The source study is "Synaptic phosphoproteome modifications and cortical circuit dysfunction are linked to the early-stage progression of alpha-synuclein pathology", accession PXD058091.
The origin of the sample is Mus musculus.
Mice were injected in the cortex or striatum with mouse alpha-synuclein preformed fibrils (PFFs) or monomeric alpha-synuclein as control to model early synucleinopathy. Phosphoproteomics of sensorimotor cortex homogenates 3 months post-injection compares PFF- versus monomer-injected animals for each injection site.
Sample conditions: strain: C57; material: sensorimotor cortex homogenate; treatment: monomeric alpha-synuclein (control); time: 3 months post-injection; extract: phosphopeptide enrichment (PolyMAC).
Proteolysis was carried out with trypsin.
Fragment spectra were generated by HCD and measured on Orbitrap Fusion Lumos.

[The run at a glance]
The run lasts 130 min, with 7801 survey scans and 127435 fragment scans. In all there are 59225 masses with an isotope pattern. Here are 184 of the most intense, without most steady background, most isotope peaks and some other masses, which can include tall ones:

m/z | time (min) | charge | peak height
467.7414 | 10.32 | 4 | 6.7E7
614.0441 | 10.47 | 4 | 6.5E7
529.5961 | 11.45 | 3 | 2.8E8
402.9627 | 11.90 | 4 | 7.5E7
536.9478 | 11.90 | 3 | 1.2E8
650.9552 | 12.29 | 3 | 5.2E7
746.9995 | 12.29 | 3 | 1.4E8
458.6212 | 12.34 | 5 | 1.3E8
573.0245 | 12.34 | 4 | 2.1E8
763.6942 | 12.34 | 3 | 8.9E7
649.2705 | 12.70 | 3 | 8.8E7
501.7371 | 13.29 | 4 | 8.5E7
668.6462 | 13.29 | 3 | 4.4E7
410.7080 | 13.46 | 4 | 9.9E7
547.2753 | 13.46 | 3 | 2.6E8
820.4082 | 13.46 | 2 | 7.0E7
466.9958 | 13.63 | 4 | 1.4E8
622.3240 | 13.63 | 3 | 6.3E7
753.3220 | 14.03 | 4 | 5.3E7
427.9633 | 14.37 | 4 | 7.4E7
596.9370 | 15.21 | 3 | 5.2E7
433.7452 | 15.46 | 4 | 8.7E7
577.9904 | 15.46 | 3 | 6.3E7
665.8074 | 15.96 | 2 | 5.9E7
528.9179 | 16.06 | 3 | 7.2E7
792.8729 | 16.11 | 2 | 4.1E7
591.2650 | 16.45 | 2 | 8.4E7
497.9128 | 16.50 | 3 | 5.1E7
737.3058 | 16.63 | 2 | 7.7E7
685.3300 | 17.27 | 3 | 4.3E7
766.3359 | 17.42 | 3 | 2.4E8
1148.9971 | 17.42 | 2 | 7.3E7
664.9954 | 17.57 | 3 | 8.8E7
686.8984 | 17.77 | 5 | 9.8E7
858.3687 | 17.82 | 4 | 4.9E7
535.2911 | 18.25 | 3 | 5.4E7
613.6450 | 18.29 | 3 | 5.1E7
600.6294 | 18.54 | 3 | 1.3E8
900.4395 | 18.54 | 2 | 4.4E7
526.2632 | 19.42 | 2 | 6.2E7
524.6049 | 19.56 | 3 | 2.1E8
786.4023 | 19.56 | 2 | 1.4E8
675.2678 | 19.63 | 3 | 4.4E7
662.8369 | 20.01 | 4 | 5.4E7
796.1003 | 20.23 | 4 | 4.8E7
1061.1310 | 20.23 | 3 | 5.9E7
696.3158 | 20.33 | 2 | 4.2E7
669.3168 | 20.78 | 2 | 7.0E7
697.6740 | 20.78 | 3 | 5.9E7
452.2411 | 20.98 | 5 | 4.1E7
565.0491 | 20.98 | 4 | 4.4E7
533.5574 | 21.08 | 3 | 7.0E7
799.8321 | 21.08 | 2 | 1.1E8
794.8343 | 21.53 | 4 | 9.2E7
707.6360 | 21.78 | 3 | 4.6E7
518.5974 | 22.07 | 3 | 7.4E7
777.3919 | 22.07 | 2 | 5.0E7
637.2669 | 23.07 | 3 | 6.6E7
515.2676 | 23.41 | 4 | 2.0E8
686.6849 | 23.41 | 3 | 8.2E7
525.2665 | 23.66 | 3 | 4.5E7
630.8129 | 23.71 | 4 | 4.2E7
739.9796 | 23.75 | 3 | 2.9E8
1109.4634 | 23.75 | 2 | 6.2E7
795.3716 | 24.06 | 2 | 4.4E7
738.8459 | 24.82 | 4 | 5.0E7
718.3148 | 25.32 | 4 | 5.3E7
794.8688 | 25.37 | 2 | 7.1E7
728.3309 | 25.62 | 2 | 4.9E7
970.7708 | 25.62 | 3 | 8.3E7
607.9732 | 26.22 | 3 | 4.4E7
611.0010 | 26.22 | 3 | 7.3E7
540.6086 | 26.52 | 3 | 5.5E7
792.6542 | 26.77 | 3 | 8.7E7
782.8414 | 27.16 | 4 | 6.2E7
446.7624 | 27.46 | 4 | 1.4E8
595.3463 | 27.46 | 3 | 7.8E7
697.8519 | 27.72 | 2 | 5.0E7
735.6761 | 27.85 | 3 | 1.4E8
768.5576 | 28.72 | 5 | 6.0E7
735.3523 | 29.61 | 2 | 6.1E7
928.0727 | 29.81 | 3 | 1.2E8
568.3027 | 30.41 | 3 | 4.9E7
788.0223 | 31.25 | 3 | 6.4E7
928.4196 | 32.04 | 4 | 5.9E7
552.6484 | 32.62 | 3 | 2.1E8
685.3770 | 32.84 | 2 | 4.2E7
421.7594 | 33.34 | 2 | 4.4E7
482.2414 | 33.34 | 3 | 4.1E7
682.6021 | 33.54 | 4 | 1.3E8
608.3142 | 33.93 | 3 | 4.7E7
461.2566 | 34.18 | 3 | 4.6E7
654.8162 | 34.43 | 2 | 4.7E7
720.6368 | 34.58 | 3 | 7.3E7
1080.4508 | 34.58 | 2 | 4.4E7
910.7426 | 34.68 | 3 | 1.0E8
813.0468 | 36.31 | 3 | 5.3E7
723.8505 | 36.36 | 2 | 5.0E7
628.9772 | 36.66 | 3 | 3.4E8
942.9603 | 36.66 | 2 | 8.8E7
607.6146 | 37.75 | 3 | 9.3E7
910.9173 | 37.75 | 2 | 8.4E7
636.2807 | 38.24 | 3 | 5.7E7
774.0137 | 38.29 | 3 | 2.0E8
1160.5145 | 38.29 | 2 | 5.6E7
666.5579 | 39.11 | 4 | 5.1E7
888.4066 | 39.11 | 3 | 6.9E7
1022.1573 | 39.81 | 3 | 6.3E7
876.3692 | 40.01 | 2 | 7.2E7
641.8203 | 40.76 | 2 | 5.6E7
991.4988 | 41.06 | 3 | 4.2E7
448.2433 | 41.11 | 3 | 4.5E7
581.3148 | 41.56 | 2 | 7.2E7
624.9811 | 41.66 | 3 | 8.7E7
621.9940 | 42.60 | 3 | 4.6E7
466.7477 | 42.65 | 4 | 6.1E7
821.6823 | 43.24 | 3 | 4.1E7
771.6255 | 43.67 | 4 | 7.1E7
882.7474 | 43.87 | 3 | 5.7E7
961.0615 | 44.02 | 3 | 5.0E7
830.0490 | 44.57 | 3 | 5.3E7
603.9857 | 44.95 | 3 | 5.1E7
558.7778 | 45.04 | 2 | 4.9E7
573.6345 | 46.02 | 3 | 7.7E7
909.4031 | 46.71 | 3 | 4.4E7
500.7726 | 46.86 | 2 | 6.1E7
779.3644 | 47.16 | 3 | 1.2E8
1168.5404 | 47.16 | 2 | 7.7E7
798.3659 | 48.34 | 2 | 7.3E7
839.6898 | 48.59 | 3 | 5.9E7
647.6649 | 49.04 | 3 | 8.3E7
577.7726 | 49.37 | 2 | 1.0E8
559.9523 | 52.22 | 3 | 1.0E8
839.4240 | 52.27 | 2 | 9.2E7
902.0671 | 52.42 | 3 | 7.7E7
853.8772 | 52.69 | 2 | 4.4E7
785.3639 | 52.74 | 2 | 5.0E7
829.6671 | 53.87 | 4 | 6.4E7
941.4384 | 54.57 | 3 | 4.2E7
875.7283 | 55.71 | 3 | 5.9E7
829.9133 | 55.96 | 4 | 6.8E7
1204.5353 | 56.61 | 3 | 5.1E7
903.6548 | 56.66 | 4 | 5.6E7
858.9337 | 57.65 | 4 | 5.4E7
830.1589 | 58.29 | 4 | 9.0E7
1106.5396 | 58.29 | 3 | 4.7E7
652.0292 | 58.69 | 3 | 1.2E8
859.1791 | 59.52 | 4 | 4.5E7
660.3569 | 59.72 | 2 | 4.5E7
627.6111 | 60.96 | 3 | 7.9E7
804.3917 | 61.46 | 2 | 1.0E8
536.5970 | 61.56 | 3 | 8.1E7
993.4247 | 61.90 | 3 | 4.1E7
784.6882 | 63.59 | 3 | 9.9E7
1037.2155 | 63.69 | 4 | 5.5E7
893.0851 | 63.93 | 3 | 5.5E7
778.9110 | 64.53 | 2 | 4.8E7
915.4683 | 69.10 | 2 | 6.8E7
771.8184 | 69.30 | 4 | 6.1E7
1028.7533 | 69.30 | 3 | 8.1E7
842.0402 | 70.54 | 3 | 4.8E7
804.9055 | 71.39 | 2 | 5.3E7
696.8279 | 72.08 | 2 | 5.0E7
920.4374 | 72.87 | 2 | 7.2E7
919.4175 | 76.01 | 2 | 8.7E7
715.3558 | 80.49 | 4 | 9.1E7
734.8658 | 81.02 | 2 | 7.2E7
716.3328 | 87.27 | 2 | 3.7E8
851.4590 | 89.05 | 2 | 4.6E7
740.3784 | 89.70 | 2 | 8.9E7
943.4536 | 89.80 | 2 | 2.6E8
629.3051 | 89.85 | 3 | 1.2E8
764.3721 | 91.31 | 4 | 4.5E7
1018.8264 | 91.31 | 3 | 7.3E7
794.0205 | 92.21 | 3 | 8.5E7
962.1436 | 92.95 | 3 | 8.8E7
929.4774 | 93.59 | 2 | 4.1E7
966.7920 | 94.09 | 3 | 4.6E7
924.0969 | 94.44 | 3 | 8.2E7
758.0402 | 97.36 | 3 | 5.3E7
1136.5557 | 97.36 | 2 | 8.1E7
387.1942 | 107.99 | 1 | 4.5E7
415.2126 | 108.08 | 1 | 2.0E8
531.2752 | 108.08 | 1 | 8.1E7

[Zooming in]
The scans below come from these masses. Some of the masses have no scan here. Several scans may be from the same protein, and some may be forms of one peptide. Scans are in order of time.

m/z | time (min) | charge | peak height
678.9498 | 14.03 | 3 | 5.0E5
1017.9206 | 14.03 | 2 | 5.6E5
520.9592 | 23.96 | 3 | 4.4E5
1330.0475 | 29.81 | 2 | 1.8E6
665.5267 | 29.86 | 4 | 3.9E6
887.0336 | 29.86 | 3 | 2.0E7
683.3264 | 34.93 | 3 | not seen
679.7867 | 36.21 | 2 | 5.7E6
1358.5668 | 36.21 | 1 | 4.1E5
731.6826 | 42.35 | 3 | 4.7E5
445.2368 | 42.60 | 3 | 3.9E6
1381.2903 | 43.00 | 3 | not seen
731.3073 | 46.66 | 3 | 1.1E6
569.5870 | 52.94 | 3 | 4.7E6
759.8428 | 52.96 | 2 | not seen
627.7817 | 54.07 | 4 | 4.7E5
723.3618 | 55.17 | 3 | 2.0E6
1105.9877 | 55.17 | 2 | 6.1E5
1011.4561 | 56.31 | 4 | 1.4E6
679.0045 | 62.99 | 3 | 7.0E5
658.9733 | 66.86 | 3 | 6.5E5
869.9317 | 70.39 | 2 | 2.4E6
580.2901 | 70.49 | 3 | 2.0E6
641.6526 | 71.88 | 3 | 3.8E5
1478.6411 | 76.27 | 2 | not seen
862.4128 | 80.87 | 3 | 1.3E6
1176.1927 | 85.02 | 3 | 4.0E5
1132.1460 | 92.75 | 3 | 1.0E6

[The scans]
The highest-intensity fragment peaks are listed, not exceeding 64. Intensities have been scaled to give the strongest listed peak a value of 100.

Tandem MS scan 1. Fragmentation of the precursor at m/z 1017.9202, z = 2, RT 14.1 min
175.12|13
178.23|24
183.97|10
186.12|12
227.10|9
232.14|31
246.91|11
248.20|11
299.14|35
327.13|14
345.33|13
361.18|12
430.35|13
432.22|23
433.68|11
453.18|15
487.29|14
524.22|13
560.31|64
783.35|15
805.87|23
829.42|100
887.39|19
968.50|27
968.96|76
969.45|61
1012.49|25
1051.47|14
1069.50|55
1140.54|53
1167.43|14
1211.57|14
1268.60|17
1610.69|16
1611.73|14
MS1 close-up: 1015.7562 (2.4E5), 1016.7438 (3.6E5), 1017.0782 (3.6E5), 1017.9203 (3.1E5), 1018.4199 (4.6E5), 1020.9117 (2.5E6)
Interpretation: YYGGGGGGGAAGGGS(ph)PGDKAEGR (0.99)
Peak assignments: y1 = 175.12; y2 = 232.14; a2 = 299.14; b2 = 327.13; y3 = 361.18; y4 = 432.22; y5 = 560.31; y21-H3PO4 2+ = 805.87; y8 = 829.42; y22-H3PO4 2+ = 887.39; y11-H3PO4 = 1012.49; y12-H3PO4 = 1069.50; y13-H3PO4 = 1140.54; y14-H3PO4 = 1211.57; y15-H3PO4 = 1268.60

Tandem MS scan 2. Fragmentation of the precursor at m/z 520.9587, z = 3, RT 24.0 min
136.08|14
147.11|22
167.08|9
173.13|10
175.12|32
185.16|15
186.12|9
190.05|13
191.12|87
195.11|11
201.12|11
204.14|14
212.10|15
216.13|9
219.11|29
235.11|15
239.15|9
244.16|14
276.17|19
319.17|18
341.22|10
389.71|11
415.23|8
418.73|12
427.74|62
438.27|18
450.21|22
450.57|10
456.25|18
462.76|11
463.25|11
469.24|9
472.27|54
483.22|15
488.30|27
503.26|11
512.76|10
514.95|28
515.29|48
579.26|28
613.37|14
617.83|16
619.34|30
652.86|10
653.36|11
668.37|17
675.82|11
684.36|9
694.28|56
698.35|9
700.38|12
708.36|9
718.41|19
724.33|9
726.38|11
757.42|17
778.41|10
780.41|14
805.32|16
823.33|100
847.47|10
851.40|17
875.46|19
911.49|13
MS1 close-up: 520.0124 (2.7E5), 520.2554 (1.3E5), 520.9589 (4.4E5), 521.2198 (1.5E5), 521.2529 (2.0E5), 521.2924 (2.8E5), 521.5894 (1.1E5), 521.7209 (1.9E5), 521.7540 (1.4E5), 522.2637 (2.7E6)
Interpretation: QKEELSKVTSNLGK (0.90)
Peak assignments: y1 = 147.11; y2-H2O = 186.12; y2 = 204.14; y4 2+ = 216.13; b2-H2O = 239.15; b8-H2O 2+ = 462.76; b8-NH3 2+ = 463.25; prec-H2O 3+ = 514.95; prec-NH3 3+ = 515.29; y6 = 619.34; y12 2+ = 652.86; y12 2+ M+1 = 653.36; y7 = 718.41

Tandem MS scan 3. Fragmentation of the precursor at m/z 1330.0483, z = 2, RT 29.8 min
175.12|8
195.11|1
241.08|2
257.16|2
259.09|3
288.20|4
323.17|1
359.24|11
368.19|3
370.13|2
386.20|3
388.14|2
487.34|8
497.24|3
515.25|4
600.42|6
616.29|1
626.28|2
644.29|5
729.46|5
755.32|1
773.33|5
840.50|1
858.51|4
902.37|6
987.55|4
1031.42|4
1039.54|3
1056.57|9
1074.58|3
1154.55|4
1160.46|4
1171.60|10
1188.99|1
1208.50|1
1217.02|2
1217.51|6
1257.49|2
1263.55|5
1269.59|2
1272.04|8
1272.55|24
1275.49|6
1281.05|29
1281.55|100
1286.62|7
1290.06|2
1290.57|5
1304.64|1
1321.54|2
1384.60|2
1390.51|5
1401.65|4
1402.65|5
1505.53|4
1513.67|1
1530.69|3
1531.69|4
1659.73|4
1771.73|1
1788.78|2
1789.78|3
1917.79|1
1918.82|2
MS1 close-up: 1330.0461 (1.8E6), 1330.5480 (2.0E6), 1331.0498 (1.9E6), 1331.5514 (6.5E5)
Interpretation: KGAEEEEEEEDDDS(ph)EEEIKAIR (0.99)
Peak assignments: y1 = 175.12; internal EE-H2O = 241.08; b3 = 257.16; internal EE = 259.09; y2 = 288.20; y3 = 359.24; b4-H2O = 368.19; b4 = 386.20; y4 = 487.34; b5-H2O = 497.24; b5 = 515.25; y5 = 600.42; b6-H2O = 626.28; b6 = 644.29; y6 = 729.46; b7-H2O = 755.32; b7 = 773.33; y7-H2O = 840.50; y7 = 858.51; b8 = 902.37; y8 = 987.55; b9 = 1031.42; y9-H3PO4 = 1056.57; y9 = 1154.55; b10 = 1160.46; y10-H3PO4 = 1171.60; y21-H3PO4 2+ = 1217.02; b11 = 1275.49; prec-H3PO4 2+ = 1281.05; y11-H3PO4 = 1286.62; prec-NH3 2+ = 1321.54; y11 = 1384.60; b12 = 1390.51; y12-H3PO4 = 1401.65; y12-H3PO4 M+1 = 1402.65; b13 = 1505.53; y13-H3PO4 = 1530.69; y13-H3PO4 M+1 = 1531.69; y14-H3PO4 = 1659.73; y15-H3PO4 = 1788.78; y15-H3PO4 M+1 = 1789.78

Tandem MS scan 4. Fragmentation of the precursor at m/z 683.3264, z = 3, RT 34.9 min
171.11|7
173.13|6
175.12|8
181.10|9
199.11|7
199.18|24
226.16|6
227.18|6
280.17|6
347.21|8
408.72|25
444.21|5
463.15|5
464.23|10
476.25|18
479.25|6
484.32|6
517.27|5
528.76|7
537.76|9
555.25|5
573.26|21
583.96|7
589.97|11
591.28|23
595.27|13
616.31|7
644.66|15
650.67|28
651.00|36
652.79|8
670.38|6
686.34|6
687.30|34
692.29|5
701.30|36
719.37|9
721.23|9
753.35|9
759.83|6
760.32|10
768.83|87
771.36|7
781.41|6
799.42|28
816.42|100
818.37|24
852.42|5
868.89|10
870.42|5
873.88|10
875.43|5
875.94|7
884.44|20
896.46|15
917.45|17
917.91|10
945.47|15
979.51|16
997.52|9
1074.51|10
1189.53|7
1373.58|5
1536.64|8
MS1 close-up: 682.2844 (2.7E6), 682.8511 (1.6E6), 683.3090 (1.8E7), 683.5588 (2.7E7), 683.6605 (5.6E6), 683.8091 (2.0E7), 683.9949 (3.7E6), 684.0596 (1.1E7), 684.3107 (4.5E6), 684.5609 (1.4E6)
Interpretation: S(ph)LPDRTPFHTSLHSGTSK (0.85)
Peak assignments: b3-H3PO4 = 280.17; y8 2+ = 408.72; y5 = 479.25; b9-H3PO4 2+ = 517.27; y16 3+ = 589.97; y6 = 616.31; prec-H3PO4 3+ = 650.67; prec-H3PO4 3+ M+1 = 651.00; y8 = 816.42; y16-NH3 2+ = 875.94; y16 2+ = 884.44; b8-H3PO4 = 896.46

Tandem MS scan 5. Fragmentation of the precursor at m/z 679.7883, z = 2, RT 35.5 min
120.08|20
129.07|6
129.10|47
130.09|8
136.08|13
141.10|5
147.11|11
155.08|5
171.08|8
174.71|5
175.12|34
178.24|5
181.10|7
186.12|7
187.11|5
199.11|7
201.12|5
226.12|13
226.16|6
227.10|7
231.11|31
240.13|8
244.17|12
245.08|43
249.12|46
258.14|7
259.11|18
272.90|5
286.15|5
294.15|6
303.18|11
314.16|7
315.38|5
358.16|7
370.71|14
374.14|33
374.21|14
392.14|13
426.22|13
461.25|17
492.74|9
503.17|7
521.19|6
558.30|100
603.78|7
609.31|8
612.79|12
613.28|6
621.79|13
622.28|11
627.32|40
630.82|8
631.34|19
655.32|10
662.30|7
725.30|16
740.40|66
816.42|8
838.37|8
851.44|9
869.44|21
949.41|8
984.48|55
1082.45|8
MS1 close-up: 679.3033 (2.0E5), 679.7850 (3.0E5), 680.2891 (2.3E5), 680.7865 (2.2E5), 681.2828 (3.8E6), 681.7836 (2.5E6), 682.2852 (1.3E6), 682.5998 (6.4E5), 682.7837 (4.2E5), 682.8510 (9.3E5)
Interpretation: EFDELS(ph)PSAQR (0.99)
Peak assignments: immonium F = 120.08; y1 = 175.12; internal DE = 245.08; a2 = 249.12; b2-H2O = 259.11; y2-NH3 = 286.15; y2 = 303.18; y6-H3PO4 2+ = 314.16; internal DEL = 358.16; y7-H3PO4 2+ = 370.71; b3-H2O = 374.14; y3 = 374.21; b3 = 392.14; y4 = 461.25; y9-H3PO4 2+ = 492.74; b4-H2O = 503.17; b4 = 521.19; y5 = 558.30; y6-H3PO4 = 627.32; y6 = 725.30; y7-H3PO4 = 740.40; y7 = 838.37; y8-H3PO4 = 869.44; y8-H2O = 949.41; y9-H3PO4 = 984.48; y9 = 1082.45

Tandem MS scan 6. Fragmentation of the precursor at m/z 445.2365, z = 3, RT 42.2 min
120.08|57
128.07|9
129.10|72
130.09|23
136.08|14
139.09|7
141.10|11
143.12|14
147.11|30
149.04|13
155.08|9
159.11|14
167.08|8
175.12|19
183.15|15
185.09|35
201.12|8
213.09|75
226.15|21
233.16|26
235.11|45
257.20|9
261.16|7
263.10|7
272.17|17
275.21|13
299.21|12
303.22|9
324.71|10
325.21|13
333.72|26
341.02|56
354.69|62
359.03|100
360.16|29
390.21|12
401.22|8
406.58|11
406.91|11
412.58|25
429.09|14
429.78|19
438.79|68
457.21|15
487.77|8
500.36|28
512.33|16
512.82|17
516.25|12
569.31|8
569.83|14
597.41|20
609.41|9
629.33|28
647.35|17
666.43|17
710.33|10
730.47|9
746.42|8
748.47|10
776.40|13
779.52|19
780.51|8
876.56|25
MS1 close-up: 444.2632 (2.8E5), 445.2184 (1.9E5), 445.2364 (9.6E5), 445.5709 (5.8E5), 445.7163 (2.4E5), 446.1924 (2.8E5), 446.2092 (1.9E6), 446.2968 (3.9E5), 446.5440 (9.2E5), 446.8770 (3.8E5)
Interpretation: no confident match

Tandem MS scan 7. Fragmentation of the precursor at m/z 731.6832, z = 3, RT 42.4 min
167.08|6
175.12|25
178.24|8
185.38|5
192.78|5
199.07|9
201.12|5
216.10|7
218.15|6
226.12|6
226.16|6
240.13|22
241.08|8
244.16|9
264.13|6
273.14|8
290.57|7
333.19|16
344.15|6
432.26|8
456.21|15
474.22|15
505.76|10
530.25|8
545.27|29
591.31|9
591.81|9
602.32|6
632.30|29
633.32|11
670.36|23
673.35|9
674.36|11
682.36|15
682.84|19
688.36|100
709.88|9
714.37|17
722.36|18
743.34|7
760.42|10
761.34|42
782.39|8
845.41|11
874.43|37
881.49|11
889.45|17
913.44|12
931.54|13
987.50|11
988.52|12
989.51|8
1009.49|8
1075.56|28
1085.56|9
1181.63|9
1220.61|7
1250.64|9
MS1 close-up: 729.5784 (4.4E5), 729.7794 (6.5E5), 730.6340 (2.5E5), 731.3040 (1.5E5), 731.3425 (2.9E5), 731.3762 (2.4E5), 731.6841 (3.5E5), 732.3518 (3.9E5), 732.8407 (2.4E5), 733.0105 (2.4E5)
Interpretation: SDSQQAVKS(ph)PPLLESPDASR selected as M+1 (0.80) / SDS(ph)QQAVKSPPLLESPDASR selected as M+1 (0.10) / S(ph)DSQQAVKSPPLLESPDASR selected as M+1 (0.10)
Peak assignments for the first candidate: y1 = 175.12; y4-NH3 2+ = 216.10; y5-H2O 2+ = 264.13; y5 2+ = 273.14; y3 = 333.19; b10-H3PO4 2+ = 505.76; y5 = 545.27; y11 2+ = 591.31; y11 2+ M+1 = 591.81; y6 = 632.30; y7-H2O = 743.34; y7 = 761.34; y8 = 874.43; b9-H3PO4 = 913.44; y9 = 987.50; y11 = 1181.63; y12-H3PO4 = 1250.64

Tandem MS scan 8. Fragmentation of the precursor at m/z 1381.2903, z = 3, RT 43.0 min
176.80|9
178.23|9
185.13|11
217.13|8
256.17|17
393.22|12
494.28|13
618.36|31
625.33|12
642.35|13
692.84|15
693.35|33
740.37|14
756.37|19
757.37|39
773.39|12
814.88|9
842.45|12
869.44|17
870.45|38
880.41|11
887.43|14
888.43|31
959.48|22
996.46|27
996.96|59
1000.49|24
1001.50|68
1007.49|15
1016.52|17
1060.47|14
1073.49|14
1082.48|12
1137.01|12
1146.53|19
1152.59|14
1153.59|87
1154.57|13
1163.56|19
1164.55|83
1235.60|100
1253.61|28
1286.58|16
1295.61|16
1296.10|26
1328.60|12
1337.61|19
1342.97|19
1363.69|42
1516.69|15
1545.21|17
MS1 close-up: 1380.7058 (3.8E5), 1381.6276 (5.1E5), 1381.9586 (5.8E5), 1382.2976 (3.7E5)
Interpretation: LAAAQGQTSQGPTQDGGALETS(ph)PHEDEPRGDEPDVASVSR selected as M+1 (0.20) / LAAAQGQTS(ph)QGPTQDGGALETSPHEDEPRGDEPDVASVSR selected as M+1 (0.15) / LAAAQGQT(ph)SQGPTQDGGALETSPHEDEPRGDEPDVASVSR selected as M+1 (0.10) / LAAAQGQTSQGPT(ph)QDGGALETSPHEDEPRGDEPDVASVSR selected as M+1 (0.05)
Peak assignments for the first candidate: b2 = 185.13; b3 = 256.17; b6-H2O = 494.28; y6 = 618.36; y13 2+ = 692.84; y13 2+ M+1 = 693.35; y14 2+ = 757.37; y15 2+ = 814.88; y9 = 959.48; y18 2+ = 996.46; y18 2+ M+1 = 996.96

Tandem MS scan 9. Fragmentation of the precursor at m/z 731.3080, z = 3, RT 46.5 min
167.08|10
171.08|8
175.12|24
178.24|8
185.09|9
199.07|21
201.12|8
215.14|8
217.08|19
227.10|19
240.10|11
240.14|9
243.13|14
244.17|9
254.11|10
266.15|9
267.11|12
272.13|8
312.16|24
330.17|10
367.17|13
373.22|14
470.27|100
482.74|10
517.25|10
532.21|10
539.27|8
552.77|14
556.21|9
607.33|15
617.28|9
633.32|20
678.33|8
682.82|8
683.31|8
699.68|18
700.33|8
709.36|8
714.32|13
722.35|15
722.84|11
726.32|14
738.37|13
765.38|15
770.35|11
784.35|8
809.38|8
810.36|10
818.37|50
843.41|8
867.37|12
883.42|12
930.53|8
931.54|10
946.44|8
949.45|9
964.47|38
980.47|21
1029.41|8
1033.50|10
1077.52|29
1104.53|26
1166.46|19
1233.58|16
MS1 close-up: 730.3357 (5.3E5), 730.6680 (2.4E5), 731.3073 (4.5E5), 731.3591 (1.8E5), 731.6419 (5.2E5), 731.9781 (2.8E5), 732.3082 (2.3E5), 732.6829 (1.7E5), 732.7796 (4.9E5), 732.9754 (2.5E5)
Interpretation: ESLEPSSMEAS(ph)PEMHPPTR (0.99)
Peak assignments: internal PS-H2O = 167.08; y1 = 175.12; internal PS = 185.09; b2-H2O = 199.07; internal SL = 201.12; internal LE-CO = 215.14; b2 = 217.08; internal EP = 227.10; internal LE = 243.13; internal PSS-H2O = 254.11; internal PSS = 272.13; b3-H2O = 312.16; b3 = 330.17; y3 = 373.22; y4 = 470.27; y8 2+ = 482.74; y9-H3PO4 2+ = 517.25; internal PSSME = 532.21; y10-H3PO4 2+ = 552.77; y5 = 607.33; y11-H3PO4 2+ = 617.28; y13-H3PO4 2+ = 726.32; y6 = 738.37; y15-H3PO4 2+ = 818.37; y8 = 964.47; y9-H3PO4 = 1033.50; y10-H3PO4 = 1104.53; y11-H3PO4 = 1233.58

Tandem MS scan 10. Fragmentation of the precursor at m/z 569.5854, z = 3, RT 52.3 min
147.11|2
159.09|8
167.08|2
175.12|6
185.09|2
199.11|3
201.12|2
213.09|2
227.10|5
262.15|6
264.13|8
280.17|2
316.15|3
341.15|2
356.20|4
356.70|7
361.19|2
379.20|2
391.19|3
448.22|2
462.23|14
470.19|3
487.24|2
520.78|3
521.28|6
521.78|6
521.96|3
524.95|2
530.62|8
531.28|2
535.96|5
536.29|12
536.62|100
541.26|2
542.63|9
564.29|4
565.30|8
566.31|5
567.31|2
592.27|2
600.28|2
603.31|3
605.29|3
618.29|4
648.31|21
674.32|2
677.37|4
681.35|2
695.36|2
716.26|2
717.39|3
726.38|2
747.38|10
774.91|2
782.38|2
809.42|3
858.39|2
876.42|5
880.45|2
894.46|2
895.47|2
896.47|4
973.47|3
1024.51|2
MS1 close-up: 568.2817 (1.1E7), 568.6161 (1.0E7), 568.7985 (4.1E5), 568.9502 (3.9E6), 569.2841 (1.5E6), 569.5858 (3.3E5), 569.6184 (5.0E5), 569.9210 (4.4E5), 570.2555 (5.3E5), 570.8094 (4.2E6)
Interpretation: STS(ph)PPPSPEVWAESR (0.55) / STSPPPS(ph)PEVWAESR (0.20) / S(ph)TSPPPSPEVWAESR (0.15) / ST(ph)SPPPSPEVWAESR (0.10)
Peak assignments for the first candidate: immonium W = 159.09; y1 = 175.12; y2 = 262.15; y5-NH3 2+ = 316.15; internal PPPS = 379.20; y3 = 391.19; y4 = 462.23; y8 2+ = 487.24; internal PPPSPE = 605.29; y5 = 648.31; b7-H2O = 716.26; y6 = 747.38; y7 = 876.42; y8 = 973.47

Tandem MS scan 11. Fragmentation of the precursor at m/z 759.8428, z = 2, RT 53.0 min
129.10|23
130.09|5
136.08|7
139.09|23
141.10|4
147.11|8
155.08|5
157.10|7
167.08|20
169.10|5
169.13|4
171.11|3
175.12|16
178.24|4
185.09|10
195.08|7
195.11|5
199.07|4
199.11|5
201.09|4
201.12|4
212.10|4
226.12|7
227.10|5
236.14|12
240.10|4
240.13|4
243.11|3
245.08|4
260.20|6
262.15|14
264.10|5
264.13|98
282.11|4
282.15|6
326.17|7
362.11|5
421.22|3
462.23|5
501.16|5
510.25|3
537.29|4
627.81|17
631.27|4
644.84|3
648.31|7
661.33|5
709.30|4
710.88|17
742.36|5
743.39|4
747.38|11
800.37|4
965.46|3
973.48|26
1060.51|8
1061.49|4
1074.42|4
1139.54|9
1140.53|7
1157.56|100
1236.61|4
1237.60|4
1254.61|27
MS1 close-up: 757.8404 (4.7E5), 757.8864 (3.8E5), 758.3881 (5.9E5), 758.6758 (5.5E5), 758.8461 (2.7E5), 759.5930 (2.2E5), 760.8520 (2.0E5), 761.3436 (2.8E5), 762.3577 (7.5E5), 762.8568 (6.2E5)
Interpretation: S(ph)PPPSPEVWAESR (0.90)
Peak assignments: internal PS-CO = 157.10; b2-H3PO4 = 167.08; y1 = 175.12; internal PS = 185.09; internal PP = 195.11; internal PE-CO = 199.11; internal AE = 201.09; internal PE = 227.10; y2 = 262.15; b3-H3PO4 = 264.13; internal PPS = 282.15; internal PEV = 326.17; b3 = 362.11; y4 = 462.23; y11 2+ = 627.81; y5 = 648.31; y6 = 747.38; y8 = 973.48; y9 = 1060.51; y10-H2O = 1139.54; y10-NH3 = 1140.53; y10 = 1157.56; y11-H2O = 1236.61; y11 = 1254.61

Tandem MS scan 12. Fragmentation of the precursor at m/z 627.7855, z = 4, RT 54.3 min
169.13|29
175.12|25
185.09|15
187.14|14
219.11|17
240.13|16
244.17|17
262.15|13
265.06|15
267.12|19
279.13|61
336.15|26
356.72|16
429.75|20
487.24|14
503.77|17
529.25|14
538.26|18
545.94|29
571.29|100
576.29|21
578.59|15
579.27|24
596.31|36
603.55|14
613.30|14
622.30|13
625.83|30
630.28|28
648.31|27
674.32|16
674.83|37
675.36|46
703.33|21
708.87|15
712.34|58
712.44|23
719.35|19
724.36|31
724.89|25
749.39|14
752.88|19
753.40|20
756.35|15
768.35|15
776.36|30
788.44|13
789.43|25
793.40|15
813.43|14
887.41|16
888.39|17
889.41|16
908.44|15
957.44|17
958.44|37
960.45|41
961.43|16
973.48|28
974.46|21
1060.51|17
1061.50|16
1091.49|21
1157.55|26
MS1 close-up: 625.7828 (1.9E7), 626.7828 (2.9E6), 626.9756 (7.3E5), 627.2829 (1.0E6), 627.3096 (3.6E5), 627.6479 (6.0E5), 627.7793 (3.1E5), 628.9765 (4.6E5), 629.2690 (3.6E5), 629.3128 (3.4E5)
Interpretation: EC(cam)SLSPKSTS(ph)PPPSPEVWAESR (0.35) / EC(cam)SLS(ph)PKSTSPPPSPEVWAESR (0.35) / EC(cam)S(ph)LSPKSTSPPPSPEVWAESR (0.15)
Peak assignments for the first candidate: y1 = 175.12; y2 = 262.15; y8 2+ = 487.24; y5 = 648.31; b14-H3PO4 2+ = 719.35; b8 = 889.41; y17-H2O 2+ = 957.44; y8 = 973.48; y9 = 1060.51; y10 = 1157.55

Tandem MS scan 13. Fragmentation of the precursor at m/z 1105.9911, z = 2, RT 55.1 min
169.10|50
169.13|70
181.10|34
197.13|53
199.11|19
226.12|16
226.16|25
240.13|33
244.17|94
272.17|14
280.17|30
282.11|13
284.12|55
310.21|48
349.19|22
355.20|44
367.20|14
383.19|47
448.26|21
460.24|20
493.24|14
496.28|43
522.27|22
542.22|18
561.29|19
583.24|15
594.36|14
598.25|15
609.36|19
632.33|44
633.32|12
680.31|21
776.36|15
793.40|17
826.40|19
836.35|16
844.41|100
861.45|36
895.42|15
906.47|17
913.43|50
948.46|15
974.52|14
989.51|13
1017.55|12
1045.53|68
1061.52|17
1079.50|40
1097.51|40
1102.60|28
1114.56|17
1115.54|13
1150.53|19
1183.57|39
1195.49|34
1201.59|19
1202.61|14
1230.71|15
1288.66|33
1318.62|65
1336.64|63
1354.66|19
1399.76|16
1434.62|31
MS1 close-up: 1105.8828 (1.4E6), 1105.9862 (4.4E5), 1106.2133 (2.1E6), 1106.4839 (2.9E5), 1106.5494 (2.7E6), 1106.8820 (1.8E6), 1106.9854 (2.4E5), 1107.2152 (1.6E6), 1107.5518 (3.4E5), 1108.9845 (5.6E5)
Interpretation: EAPAGGSGDGLSS(ph)PSPLEYSPR (0.80) / EAPAGGSGDGLS(ph)SPSPLEYSPR (0.10)
Peak assignments for the first candidate: y2 = 272.17; y4 = 522.27; y7 = 861.45; y9 = 1045.53; y10-H3PO4 = 1114.56; y10-NH3 = 1195.49; y11-H3PO4 = 1201.59

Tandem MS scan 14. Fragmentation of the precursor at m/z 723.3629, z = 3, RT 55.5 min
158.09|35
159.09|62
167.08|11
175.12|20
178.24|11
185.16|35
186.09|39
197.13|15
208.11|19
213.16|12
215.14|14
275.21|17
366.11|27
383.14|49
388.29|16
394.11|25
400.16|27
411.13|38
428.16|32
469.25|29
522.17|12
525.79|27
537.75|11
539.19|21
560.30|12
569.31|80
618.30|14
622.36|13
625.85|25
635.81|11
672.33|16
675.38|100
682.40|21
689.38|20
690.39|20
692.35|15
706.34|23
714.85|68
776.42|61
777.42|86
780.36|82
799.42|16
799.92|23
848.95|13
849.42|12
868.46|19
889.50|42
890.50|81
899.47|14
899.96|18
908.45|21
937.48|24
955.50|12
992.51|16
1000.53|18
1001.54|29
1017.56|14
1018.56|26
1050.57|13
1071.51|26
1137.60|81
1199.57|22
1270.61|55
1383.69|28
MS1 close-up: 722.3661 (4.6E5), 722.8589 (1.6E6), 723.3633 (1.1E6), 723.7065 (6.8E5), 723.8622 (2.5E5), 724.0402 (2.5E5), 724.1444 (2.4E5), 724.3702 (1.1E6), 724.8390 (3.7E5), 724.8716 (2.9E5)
Interpretation: GGPGSRGFPGADGVAGPKGPSGER selected as M+1 (0.60)
Peak assignments: y1-NH3 = 158.09; y1 = 175.12; y10-H2O 2+ = 469.25; y10-H2O = 937.48; y10 = 955.50

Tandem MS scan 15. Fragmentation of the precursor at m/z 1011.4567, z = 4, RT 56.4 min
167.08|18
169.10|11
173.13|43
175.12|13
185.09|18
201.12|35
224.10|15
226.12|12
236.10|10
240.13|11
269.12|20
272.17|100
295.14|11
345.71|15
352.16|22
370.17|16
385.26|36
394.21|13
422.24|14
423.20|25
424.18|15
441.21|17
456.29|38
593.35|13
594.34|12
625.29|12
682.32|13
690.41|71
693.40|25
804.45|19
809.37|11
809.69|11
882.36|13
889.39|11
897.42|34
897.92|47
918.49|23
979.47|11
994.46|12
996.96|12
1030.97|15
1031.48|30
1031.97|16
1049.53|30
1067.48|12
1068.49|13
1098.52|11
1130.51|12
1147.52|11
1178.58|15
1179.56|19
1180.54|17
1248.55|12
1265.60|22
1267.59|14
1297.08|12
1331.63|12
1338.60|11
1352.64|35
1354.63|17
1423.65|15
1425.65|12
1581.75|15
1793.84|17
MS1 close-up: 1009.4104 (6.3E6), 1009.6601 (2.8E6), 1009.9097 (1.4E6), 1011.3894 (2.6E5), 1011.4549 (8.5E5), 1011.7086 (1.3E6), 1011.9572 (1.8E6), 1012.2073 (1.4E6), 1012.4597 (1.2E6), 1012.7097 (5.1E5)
Interpretation: TVVGPS(ph)VAPGNTAPSPSSPTS(ph)PTPDGTASSEMNNPHAIPR (0.30) / TVVGPSVAPGNTAPS(ph)PSSPTS(ph)PTPDGTASSEMNNPHAIPR (0.15) / TVVGPSVAPGNTAPSPSS(ph)PTS(ph)PTPDGTASSEMNNPHAIPR (0.10) / TVVGPS(ph)VAPGNTAPSPSSPTSPT(ph)PDGTASSEMNNPHAIPR (0.10)
Peak assignments for the first candidate: internal PS-H2O = 167.08; internal AP = 169.10; a2 = 173.13; y1 = 175.12; internal PS = 185.09; b2 = 201.12; internal APG = 226.12; internal PGN = 269.12; y2 = 272.17; y6 2+ = 345.71; internal PGNT = 370.17; y3 = 385.26; internal PGNTA = 441.21; y4 = 456.29; y5 = 593.35; y6 = 690.41; b8-H3PO4 = 693.40; y7 = 804.45; y17 2+ = 897.42; y17 2+ M+1 = 897.92; y8 = 918.49; y20-H3PO4 2+ = 1030.97; y20-H3PO4 2+ M+1 = 1031.48; y9 = 1049.53; y10 = 1178.58; y11 = 1265.60; y12 = 1352.64; y15 = 1581.75

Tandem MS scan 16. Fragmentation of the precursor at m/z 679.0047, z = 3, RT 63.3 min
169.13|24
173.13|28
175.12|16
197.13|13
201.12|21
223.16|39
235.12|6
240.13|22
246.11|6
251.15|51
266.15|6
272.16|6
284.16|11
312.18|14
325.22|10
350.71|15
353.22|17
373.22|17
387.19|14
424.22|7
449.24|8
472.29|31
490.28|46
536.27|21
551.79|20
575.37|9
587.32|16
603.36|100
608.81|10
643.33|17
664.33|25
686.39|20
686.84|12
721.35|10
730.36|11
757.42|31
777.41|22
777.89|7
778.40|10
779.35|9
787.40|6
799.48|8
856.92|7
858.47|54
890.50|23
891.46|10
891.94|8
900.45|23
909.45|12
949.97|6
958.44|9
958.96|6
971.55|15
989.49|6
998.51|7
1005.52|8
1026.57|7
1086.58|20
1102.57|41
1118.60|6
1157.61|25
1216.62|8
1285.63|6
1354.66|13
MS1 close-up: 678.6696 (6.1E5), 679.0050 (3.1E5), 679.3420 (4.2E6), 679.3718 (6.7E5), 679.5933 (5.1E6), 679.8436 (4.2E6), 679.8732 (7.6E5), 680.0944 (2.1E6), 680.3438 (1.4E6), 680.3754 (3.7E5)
Interpretation: no peptide assigned
Some peaks fit a peptide that may have been co-isolated: SLADLTAVDVPTR, charge 2, m/z 679.37; its peaks: y1 = 175.12; b2 = 201.12; b3 = 272.16; y3 = 373.22; b4 = 387.19; y4 = 472.29; y5 = 587.32; y6 = 686.39; y7 = 757.42; y8 = 858.47; y9 = 971.55; y10 = 1086.58; y11 = 1157.61

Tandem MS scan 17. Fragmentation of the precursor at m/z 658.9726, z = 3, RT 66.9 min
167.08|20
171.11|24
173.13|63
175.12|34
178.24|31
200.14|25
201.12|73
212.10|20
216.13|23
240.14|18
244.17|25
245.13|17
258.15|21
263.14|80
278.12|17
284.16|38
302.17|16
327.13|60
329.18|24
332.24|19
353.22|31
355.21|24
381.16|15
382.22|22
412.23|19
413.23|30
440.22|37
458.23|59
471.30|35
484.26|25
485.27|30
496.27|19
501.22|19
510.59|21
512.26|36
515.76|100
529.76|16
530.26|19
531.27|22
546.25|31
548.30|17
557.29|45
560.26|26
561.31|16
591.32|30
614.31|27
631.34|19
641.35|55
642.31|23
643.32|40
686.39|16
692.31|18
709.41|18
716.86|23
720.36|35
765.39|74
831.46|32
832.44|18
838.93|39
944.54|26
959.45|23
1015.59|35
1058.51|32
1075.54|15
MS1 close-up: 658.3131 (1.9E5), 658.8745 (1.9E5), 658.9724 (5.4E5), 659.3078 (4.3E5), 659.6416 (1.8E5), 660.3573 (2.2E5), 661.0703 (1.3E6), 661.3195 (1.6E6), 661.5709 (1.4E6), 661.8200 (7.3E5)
Interpretation: SKDTTDELS(ph)VVEAKEPF (0.40) / SKDTT(ph)DELSVVEAKEPF (0.20) / SKDT(ph)TDELSVVEAKEPF (0.20) / S(ph)KDTTDELSVVEAKEPF (0.05)
Peak assignments for the first candidate: b2 = 216.13; y2-H2O = 245.13; y2 = 263.14; b10-H3PO4 2+ = 529.76; y5 = 591.32; y6 = 720.36; b9-H3PO4 = 959.45; b10-H3PO4 = 1058.51

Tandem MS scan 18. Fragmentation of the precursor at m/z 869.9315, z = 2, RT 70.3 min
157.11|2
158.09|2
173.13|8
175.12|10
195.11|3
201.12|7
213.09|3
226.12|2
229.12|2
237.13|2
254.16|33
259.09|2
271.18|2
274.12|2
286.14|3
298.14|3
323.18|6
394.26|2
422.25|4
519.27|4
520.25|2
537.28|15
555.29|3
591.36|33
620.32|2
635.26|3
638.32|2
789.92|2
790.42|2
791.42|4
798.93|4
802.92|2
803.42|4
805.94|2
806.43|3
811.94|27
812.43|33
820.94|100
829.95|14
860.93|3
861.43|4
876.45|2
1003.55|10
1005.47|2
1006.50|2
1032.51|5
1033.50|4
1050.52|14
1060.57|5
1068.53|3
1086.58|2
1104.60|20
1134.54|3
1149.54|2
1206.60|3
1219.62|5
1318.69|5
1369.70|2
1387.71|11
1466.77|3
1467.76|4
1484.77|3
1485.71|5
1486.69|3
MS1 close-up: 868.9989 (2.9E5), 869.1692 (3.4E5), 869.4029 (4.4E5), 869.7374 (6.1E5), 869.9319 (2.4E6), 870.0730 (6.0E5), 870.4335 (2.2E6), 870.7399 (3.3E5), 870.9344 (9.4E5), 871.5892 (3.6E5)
Interpretation: RPS(ph)VDTPVTDVGFLR (0.99)
Peak assignments: y1-H2O = 157.11; y1-NH3 = 158.09; internal VT-CO = 173.13; y1 = 175.12; internal VT = 201.12; b2-NH3 = 237.13; b2 = 254.16; y2-NH3 = 271.18; b3-H3PO4 = 323.18; b4-H3PO4 = 422.25; b5-H3PO4 = 537.28; y5 = 591.36; b5 = 635.26; b6-H3PO4 = 638.32; y7-NH3 = 790.42; prec-H3PO4 2+ = 820.94; prec-H2O 2+ = 860.93; prec-NH3 2+ = 861.43; y9 = 1003.55; b10-H3PO4 = 1050.52; y10-H2O = 1086.58; y10 = 1104.60; b12-H3PO4 = 1206.60; y11 = 1219.62; y12 = 1318.69; y13-H3PO4 = 1387.71; b14-H3PO4 = 1466.77; y14-H3PO4 = 1484.77; y13 = 1485.71

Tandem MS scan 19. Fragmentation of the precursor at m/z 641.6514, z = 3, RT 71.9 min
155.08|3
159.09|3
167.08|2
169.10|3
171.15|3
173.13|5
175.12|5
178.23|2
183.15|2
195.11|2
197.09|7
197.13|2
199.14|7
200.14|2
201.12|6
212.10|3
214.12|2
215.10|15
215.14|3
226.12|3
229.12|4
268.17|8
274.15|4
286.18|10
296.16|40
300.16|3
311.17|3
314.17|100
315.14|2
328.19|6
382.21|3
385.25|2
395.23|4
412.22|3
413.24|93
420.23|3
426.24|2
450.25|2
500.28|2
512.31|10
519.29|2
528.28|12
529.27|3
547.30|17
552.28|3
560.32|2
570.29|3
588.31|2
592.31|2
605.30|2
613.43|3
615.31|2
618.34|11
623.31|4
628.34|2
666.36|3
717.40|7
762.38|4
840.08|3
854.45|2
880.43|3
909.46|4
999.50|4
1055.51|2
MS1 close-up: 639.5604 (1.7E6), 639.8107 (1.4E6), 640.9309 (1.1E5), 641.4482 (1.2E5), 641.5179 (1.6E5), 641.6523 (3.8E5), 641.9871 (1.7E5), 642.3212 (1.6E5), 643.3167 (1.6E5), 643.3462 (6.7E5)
Interpretation: AASTLGS(ph)PLEAQVAPGFAR (0.65) / AAS(ph)TLGSPLEAQVAPGFAR (0.15) / AAST(ph)LGSPLEAQVAPGFAR (0.05)
Peak assignments for the first candidate: y1 = 175.12; b3-H2O = 212.10; y5 2+ = 274.15; y4 = 450.25; y5 = 547.30; b7-H3PO4 = 570.29; y6 = 618.34; y12 2+ = 628.34; y7 = 717.40; b10-H3PO4 = 909.46

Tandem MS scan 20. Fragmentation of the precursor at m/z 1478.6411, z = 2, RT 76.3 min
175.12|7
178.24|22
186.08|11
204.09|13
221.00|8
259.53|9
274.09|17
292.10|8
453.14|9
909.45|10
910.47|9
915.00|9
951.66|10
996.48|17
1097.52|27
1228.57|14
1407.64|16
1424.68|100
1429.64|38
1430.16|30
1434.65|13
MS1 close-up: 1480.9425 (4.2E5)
Interpretation: AIQAGYS(ph)QDDEC(cam)IPVMTSSNMTSTIR selected as M+1 (0.45) / AIQAGY(ph)SQDDEC(cam)IPVMTSSNMTSTIR selected as M+1 (0.15)
Peak assignments for the first candidate: y1 = 175.12; y8 = 909.45; y9 = 996.48; y10 = 1097.52; y11 = 1228.57; y13-NH3 = 1407.64; y13 = 1424.68

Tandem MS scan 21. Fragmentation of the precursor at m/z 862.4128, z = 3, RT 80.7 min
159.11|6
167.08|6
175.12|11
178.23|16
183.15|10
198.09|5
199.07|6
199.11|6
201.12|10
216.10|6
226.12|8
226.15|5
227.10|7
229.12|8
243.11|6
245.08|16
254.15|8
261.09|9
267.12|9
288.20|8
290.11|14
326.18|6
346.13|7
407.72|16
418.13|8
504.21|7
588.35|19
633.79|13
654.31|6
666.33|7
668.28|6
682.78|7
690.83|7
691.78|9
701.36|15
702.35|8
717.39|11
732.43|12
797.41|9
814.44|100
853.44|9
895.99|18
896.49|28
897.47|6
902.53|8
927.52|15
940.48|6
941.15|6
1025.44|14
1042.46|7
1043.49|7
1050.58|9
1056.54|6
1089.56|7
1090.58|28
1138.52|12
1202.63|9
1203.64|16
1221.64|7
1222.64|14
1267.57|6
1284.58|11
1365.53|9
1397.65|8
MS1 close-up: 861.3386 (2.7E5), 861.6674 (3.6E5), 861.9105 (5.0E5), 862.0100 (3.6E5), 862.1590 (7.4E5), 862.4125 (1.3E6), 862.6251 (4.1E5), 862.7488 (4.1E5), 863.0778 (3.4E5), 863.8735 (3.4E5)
Interpretation: QNS(ph)ATERADSIEIYIPEAQTRL (0.55) / QNSATERADS(ph)IEIYIPEAQTRL (0.20) / QNSAT(ph)ERADSIEIYIPEAQTRL (0.15)
Peak assignments for the first candidate: b2 = 243.11; y2 = 288.20; y7 2+ = 407.72; y5 = 588.35; b12-H2O 2+ = 682.78; b12 2+ = 691.78; y6 = 717.39; y7-NH3 = 797.41; y7 = 814.44; y8 = 927.52; b10-H3PO4 = 1042.46; y9 = 1090.58; b12-H3PO4 = 1284.58; b12-NH3 = 1365.53; b13-H3PO4 = 1397.65

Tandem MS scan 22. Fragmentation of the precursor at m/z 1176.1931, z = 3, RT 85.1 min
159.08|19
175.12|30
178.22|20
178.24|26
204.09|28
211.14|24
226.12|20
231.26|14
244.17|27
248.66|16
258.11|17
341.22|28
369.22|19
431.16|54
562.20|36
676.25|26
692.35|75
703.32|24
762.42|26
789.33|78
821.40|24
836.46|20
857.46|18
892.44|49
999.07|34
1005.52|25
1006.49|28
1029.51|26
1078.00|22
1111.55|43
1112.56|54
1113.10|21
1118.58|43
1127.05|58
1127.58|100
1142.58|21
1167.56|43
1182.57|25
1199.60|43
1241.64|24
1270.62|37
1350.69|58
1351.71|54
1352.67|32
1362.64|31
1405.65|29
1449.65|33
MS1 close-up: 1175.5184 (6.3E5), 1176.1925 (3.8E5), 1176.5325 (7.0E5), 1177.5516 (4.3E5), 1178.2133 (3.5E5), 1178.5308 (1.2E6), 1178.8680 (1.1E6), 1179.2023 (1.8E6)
Interpretation: ASPLYATYKADS(ph)FSEGDDLSQGHLAEPC(cam)FLR selected as M+1 (0.20) / ASPLYATYKADSFS(ph)EGDDLSQGHLAEPC(cam)FLR selected as M+1 (0.15) / ASPLYATYKADSFSEGDDLS(ph)QGHLAEPC(cam)FLR selected as M+1 (0.15) / ASPLYAT(ph)YKADSFSEGDDLSQGHLAEPC(cam)FLR selected as M+1 (0.15)
Peak assignments for the first candidate: b2 = 159.08; y1 = 175.12; a4 = 341.22; b4 = 369.22; y5 = 692.35; y6 = 821.40; y7 = 892.44; y8 = 1005.52; y9 = 1142.58; y10-NH3 = 1182.57; y10 = 1199.60; y24-H3PO4 2+ = 1362.64

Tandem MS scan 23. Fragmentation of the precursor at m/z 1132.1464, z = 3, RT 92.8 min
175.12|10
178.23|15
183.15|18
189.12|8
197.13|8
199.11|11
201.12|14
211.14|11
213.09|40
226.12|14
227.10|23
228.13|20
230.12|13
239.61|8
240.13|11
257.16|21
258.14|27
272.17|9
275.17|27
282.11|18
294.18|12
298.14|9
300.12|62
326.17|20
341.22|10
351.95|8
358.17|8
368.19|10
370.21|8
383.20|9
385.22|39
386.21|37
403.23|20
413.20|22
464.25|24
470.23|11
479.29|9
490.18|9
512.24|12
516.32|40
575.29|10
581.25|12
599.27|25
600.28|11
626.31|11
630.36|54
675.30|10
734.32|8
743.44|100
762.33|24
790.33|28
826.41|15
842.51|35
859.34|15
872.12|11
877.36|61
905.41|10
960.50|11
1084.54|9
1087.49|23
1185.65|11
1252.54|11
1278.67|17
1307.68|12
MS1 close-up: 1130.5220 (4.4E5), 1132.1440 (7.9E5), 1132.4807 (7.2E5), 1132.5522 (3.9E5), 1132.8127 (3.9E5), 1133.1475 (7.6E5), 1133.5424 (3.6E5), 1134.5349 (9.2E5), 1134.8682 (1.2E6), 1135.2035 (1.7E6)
Interpretation: SPDLGEYDPLTQADS(ph)DES(ph)EDDLVLNLQQK (0.65) / SPDLGEYDPLT(ph)QADSDES(ph)EDDLVLNLQQK (0.25) / SPDLGEYDPLT(ph)QADS(ph)DESEDDLVLNLQQK (0.10)
Peak assignments for the first candidate: internal PL-CO = 183.15; internal PL = 211.14; internal PD = 213.09; internal LN = 228.13; internal TQ = 230.12; y2-H2O = 257.16; y2-NH3 = 258.14; y2 = 275.17; b3-H2O = 282.11; b3 = 300.12; internal PDL = 326.17; internal LNL = 341.22; internal LQQ = 370.21; y3-H2O = 385.22; y3-NH3 = 386.21; y3 = 403.23; b4 = 413.20; b5 = 470.23; internal PDLGE = 512.24; y4 = 516.32; b6-H2O = 581.25; b6 = 599.27; internal PLTQAD = 626.31; y5 = 630.36; internal PDLGEY = 675.30; y6 = 743.44; b7 = 762.33; y7 = 842.51; b8-H2O = 859.34; b8 = 877.36; b10 = 1087.49; y10 = 1185.65

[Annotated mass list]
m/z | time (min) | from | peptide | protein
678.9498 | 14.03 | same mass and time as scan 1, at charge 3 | YYGGGGGGGAAGGGS(ph)PGDKAEGR | Begain
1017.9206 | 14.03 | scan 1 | YYGGGGGGGAAGGGS(ph)PGDKAEGR | Begain
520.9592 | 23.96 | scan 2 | QKEELSKVTSNLGK | Dmtn
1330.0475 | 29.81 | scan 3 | KGAEEEEEEEDDDS(ph)EEEIKAIR | Dmtn
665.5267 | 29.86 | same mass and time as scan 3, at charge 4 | KGAEEEEEEEDDDS(ph)EEEIKAIR | Dmtn
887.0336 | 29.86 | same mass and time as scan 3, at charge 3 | KGAEEEEEEEDDDS(ph)EEEIKAIR | Dmtn
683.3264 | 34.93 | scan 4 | S(ph)LPDRTPFHTSLHSGTSK | Dmtn
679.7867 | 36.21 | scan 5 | EFDELS(ph)PSAQR | Atp2a2
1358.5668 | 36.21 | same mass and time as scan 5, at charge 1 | EFDELS(ph)PSAQR | Atp2a2
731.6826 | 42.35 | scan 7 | SDSQQAVKS(ph)PPLLESPDASR selected as M+1 (site uncertain) | Snx17
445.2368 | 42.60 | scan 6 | not assigned | -
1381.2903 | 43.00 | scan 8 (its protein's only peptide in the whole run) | LAAAQGQTSQGPTQDGGALETS(ph)PHEDEPRGDEPDVASVSR selected as M+1 (only a guess) | Efl1, if the peptide is right (rests on one peptide)
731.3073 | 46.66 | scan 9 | ESLEPSSMEAS(ph)PEMHPPTR | Begain
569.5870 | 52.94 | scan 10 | STS(ph)PPPSPEVWAESR (site uncertain) | Dmtn
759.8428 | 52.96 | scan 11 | S(ph)PPPSPEVWAESR | Dmtn
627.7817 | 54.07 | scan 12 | EC(cam)SLSPKSTS(ph)PPPSPEVWAESR (only a guess) | Dmtn, if the peptide is right
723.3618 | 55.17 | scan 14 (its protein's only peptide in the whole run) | GGPGSRGFPGADGVAGPKGPSGER selected as M+1 (uncertain) | Col1a1, if the peptide is right (rests on one peptide)
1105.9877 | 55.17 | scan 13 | EAPAGGSGDGLSS(ph)PSPLEYSPR (site uncertain) | Crocc
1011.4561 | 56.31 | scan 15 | TVVGPS(ph)VAPGNTAPSPSSPTS(ph)PTPDGTASSEMNNPHAIPR (only a guess) | Numb, if the peptide is right
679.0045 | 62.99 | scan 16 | not assigned | -
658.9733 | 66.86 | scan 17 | SKDTTDELS(ph)VVEAKEPF (site uncertain) | Gjc3
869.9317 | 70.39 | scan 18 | RPS(ph)VDTPVTDVGFLR | Begain
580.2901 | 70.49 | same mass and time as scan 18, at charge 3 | RPS(ph)VDTPVTDVGFLR | Begain
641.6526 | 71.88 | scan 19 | AASTLGS(ph)PLEAQVAPGFAR (site uncertain) | Begain
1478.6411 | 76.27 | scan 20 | AIQAGYS(ph)QDDEC(cam)IPVMTSSNMTSTIR selected as M+1 (only a guess) | Dlgap2, if the peptide is right
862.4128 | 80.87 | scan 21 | QNS(ph)ATERADSIEIYIPEAQTRL (site uncertain) | Dlgap2
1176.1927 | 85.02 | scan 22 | ASPLYATYKADS(ph)FSEGDDLSQGHLAEPC(cam)FLR selected as M+1 (only a guess) | Begain, if the peptide is right
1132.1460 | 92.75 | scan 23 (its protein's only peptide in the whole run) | SPDLGEYDPLTQADS(ph)DES(ph)EDDLVLNLQQK (site uncertain) | Fam234b (rests on one peptide)

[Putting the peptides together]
- Scans 1, 9, 18 and 19: 4 peptides of Brain-enriched guanylate kinase-associated protein (Begain, Q68EF6). These scans cover residues 244-258, 351-369, 449-471 and 550-568 of its 600 residues. Scan 22 may belong here too.
- Scans 2, 3, 4, 10 and 11: 5 peptides of Dematin (Dmtn, Q9WV69). These scans cover residues 90-104, 213-234, 237-250 and 269-286 of its 405 residues. Scan 12 may belong here too.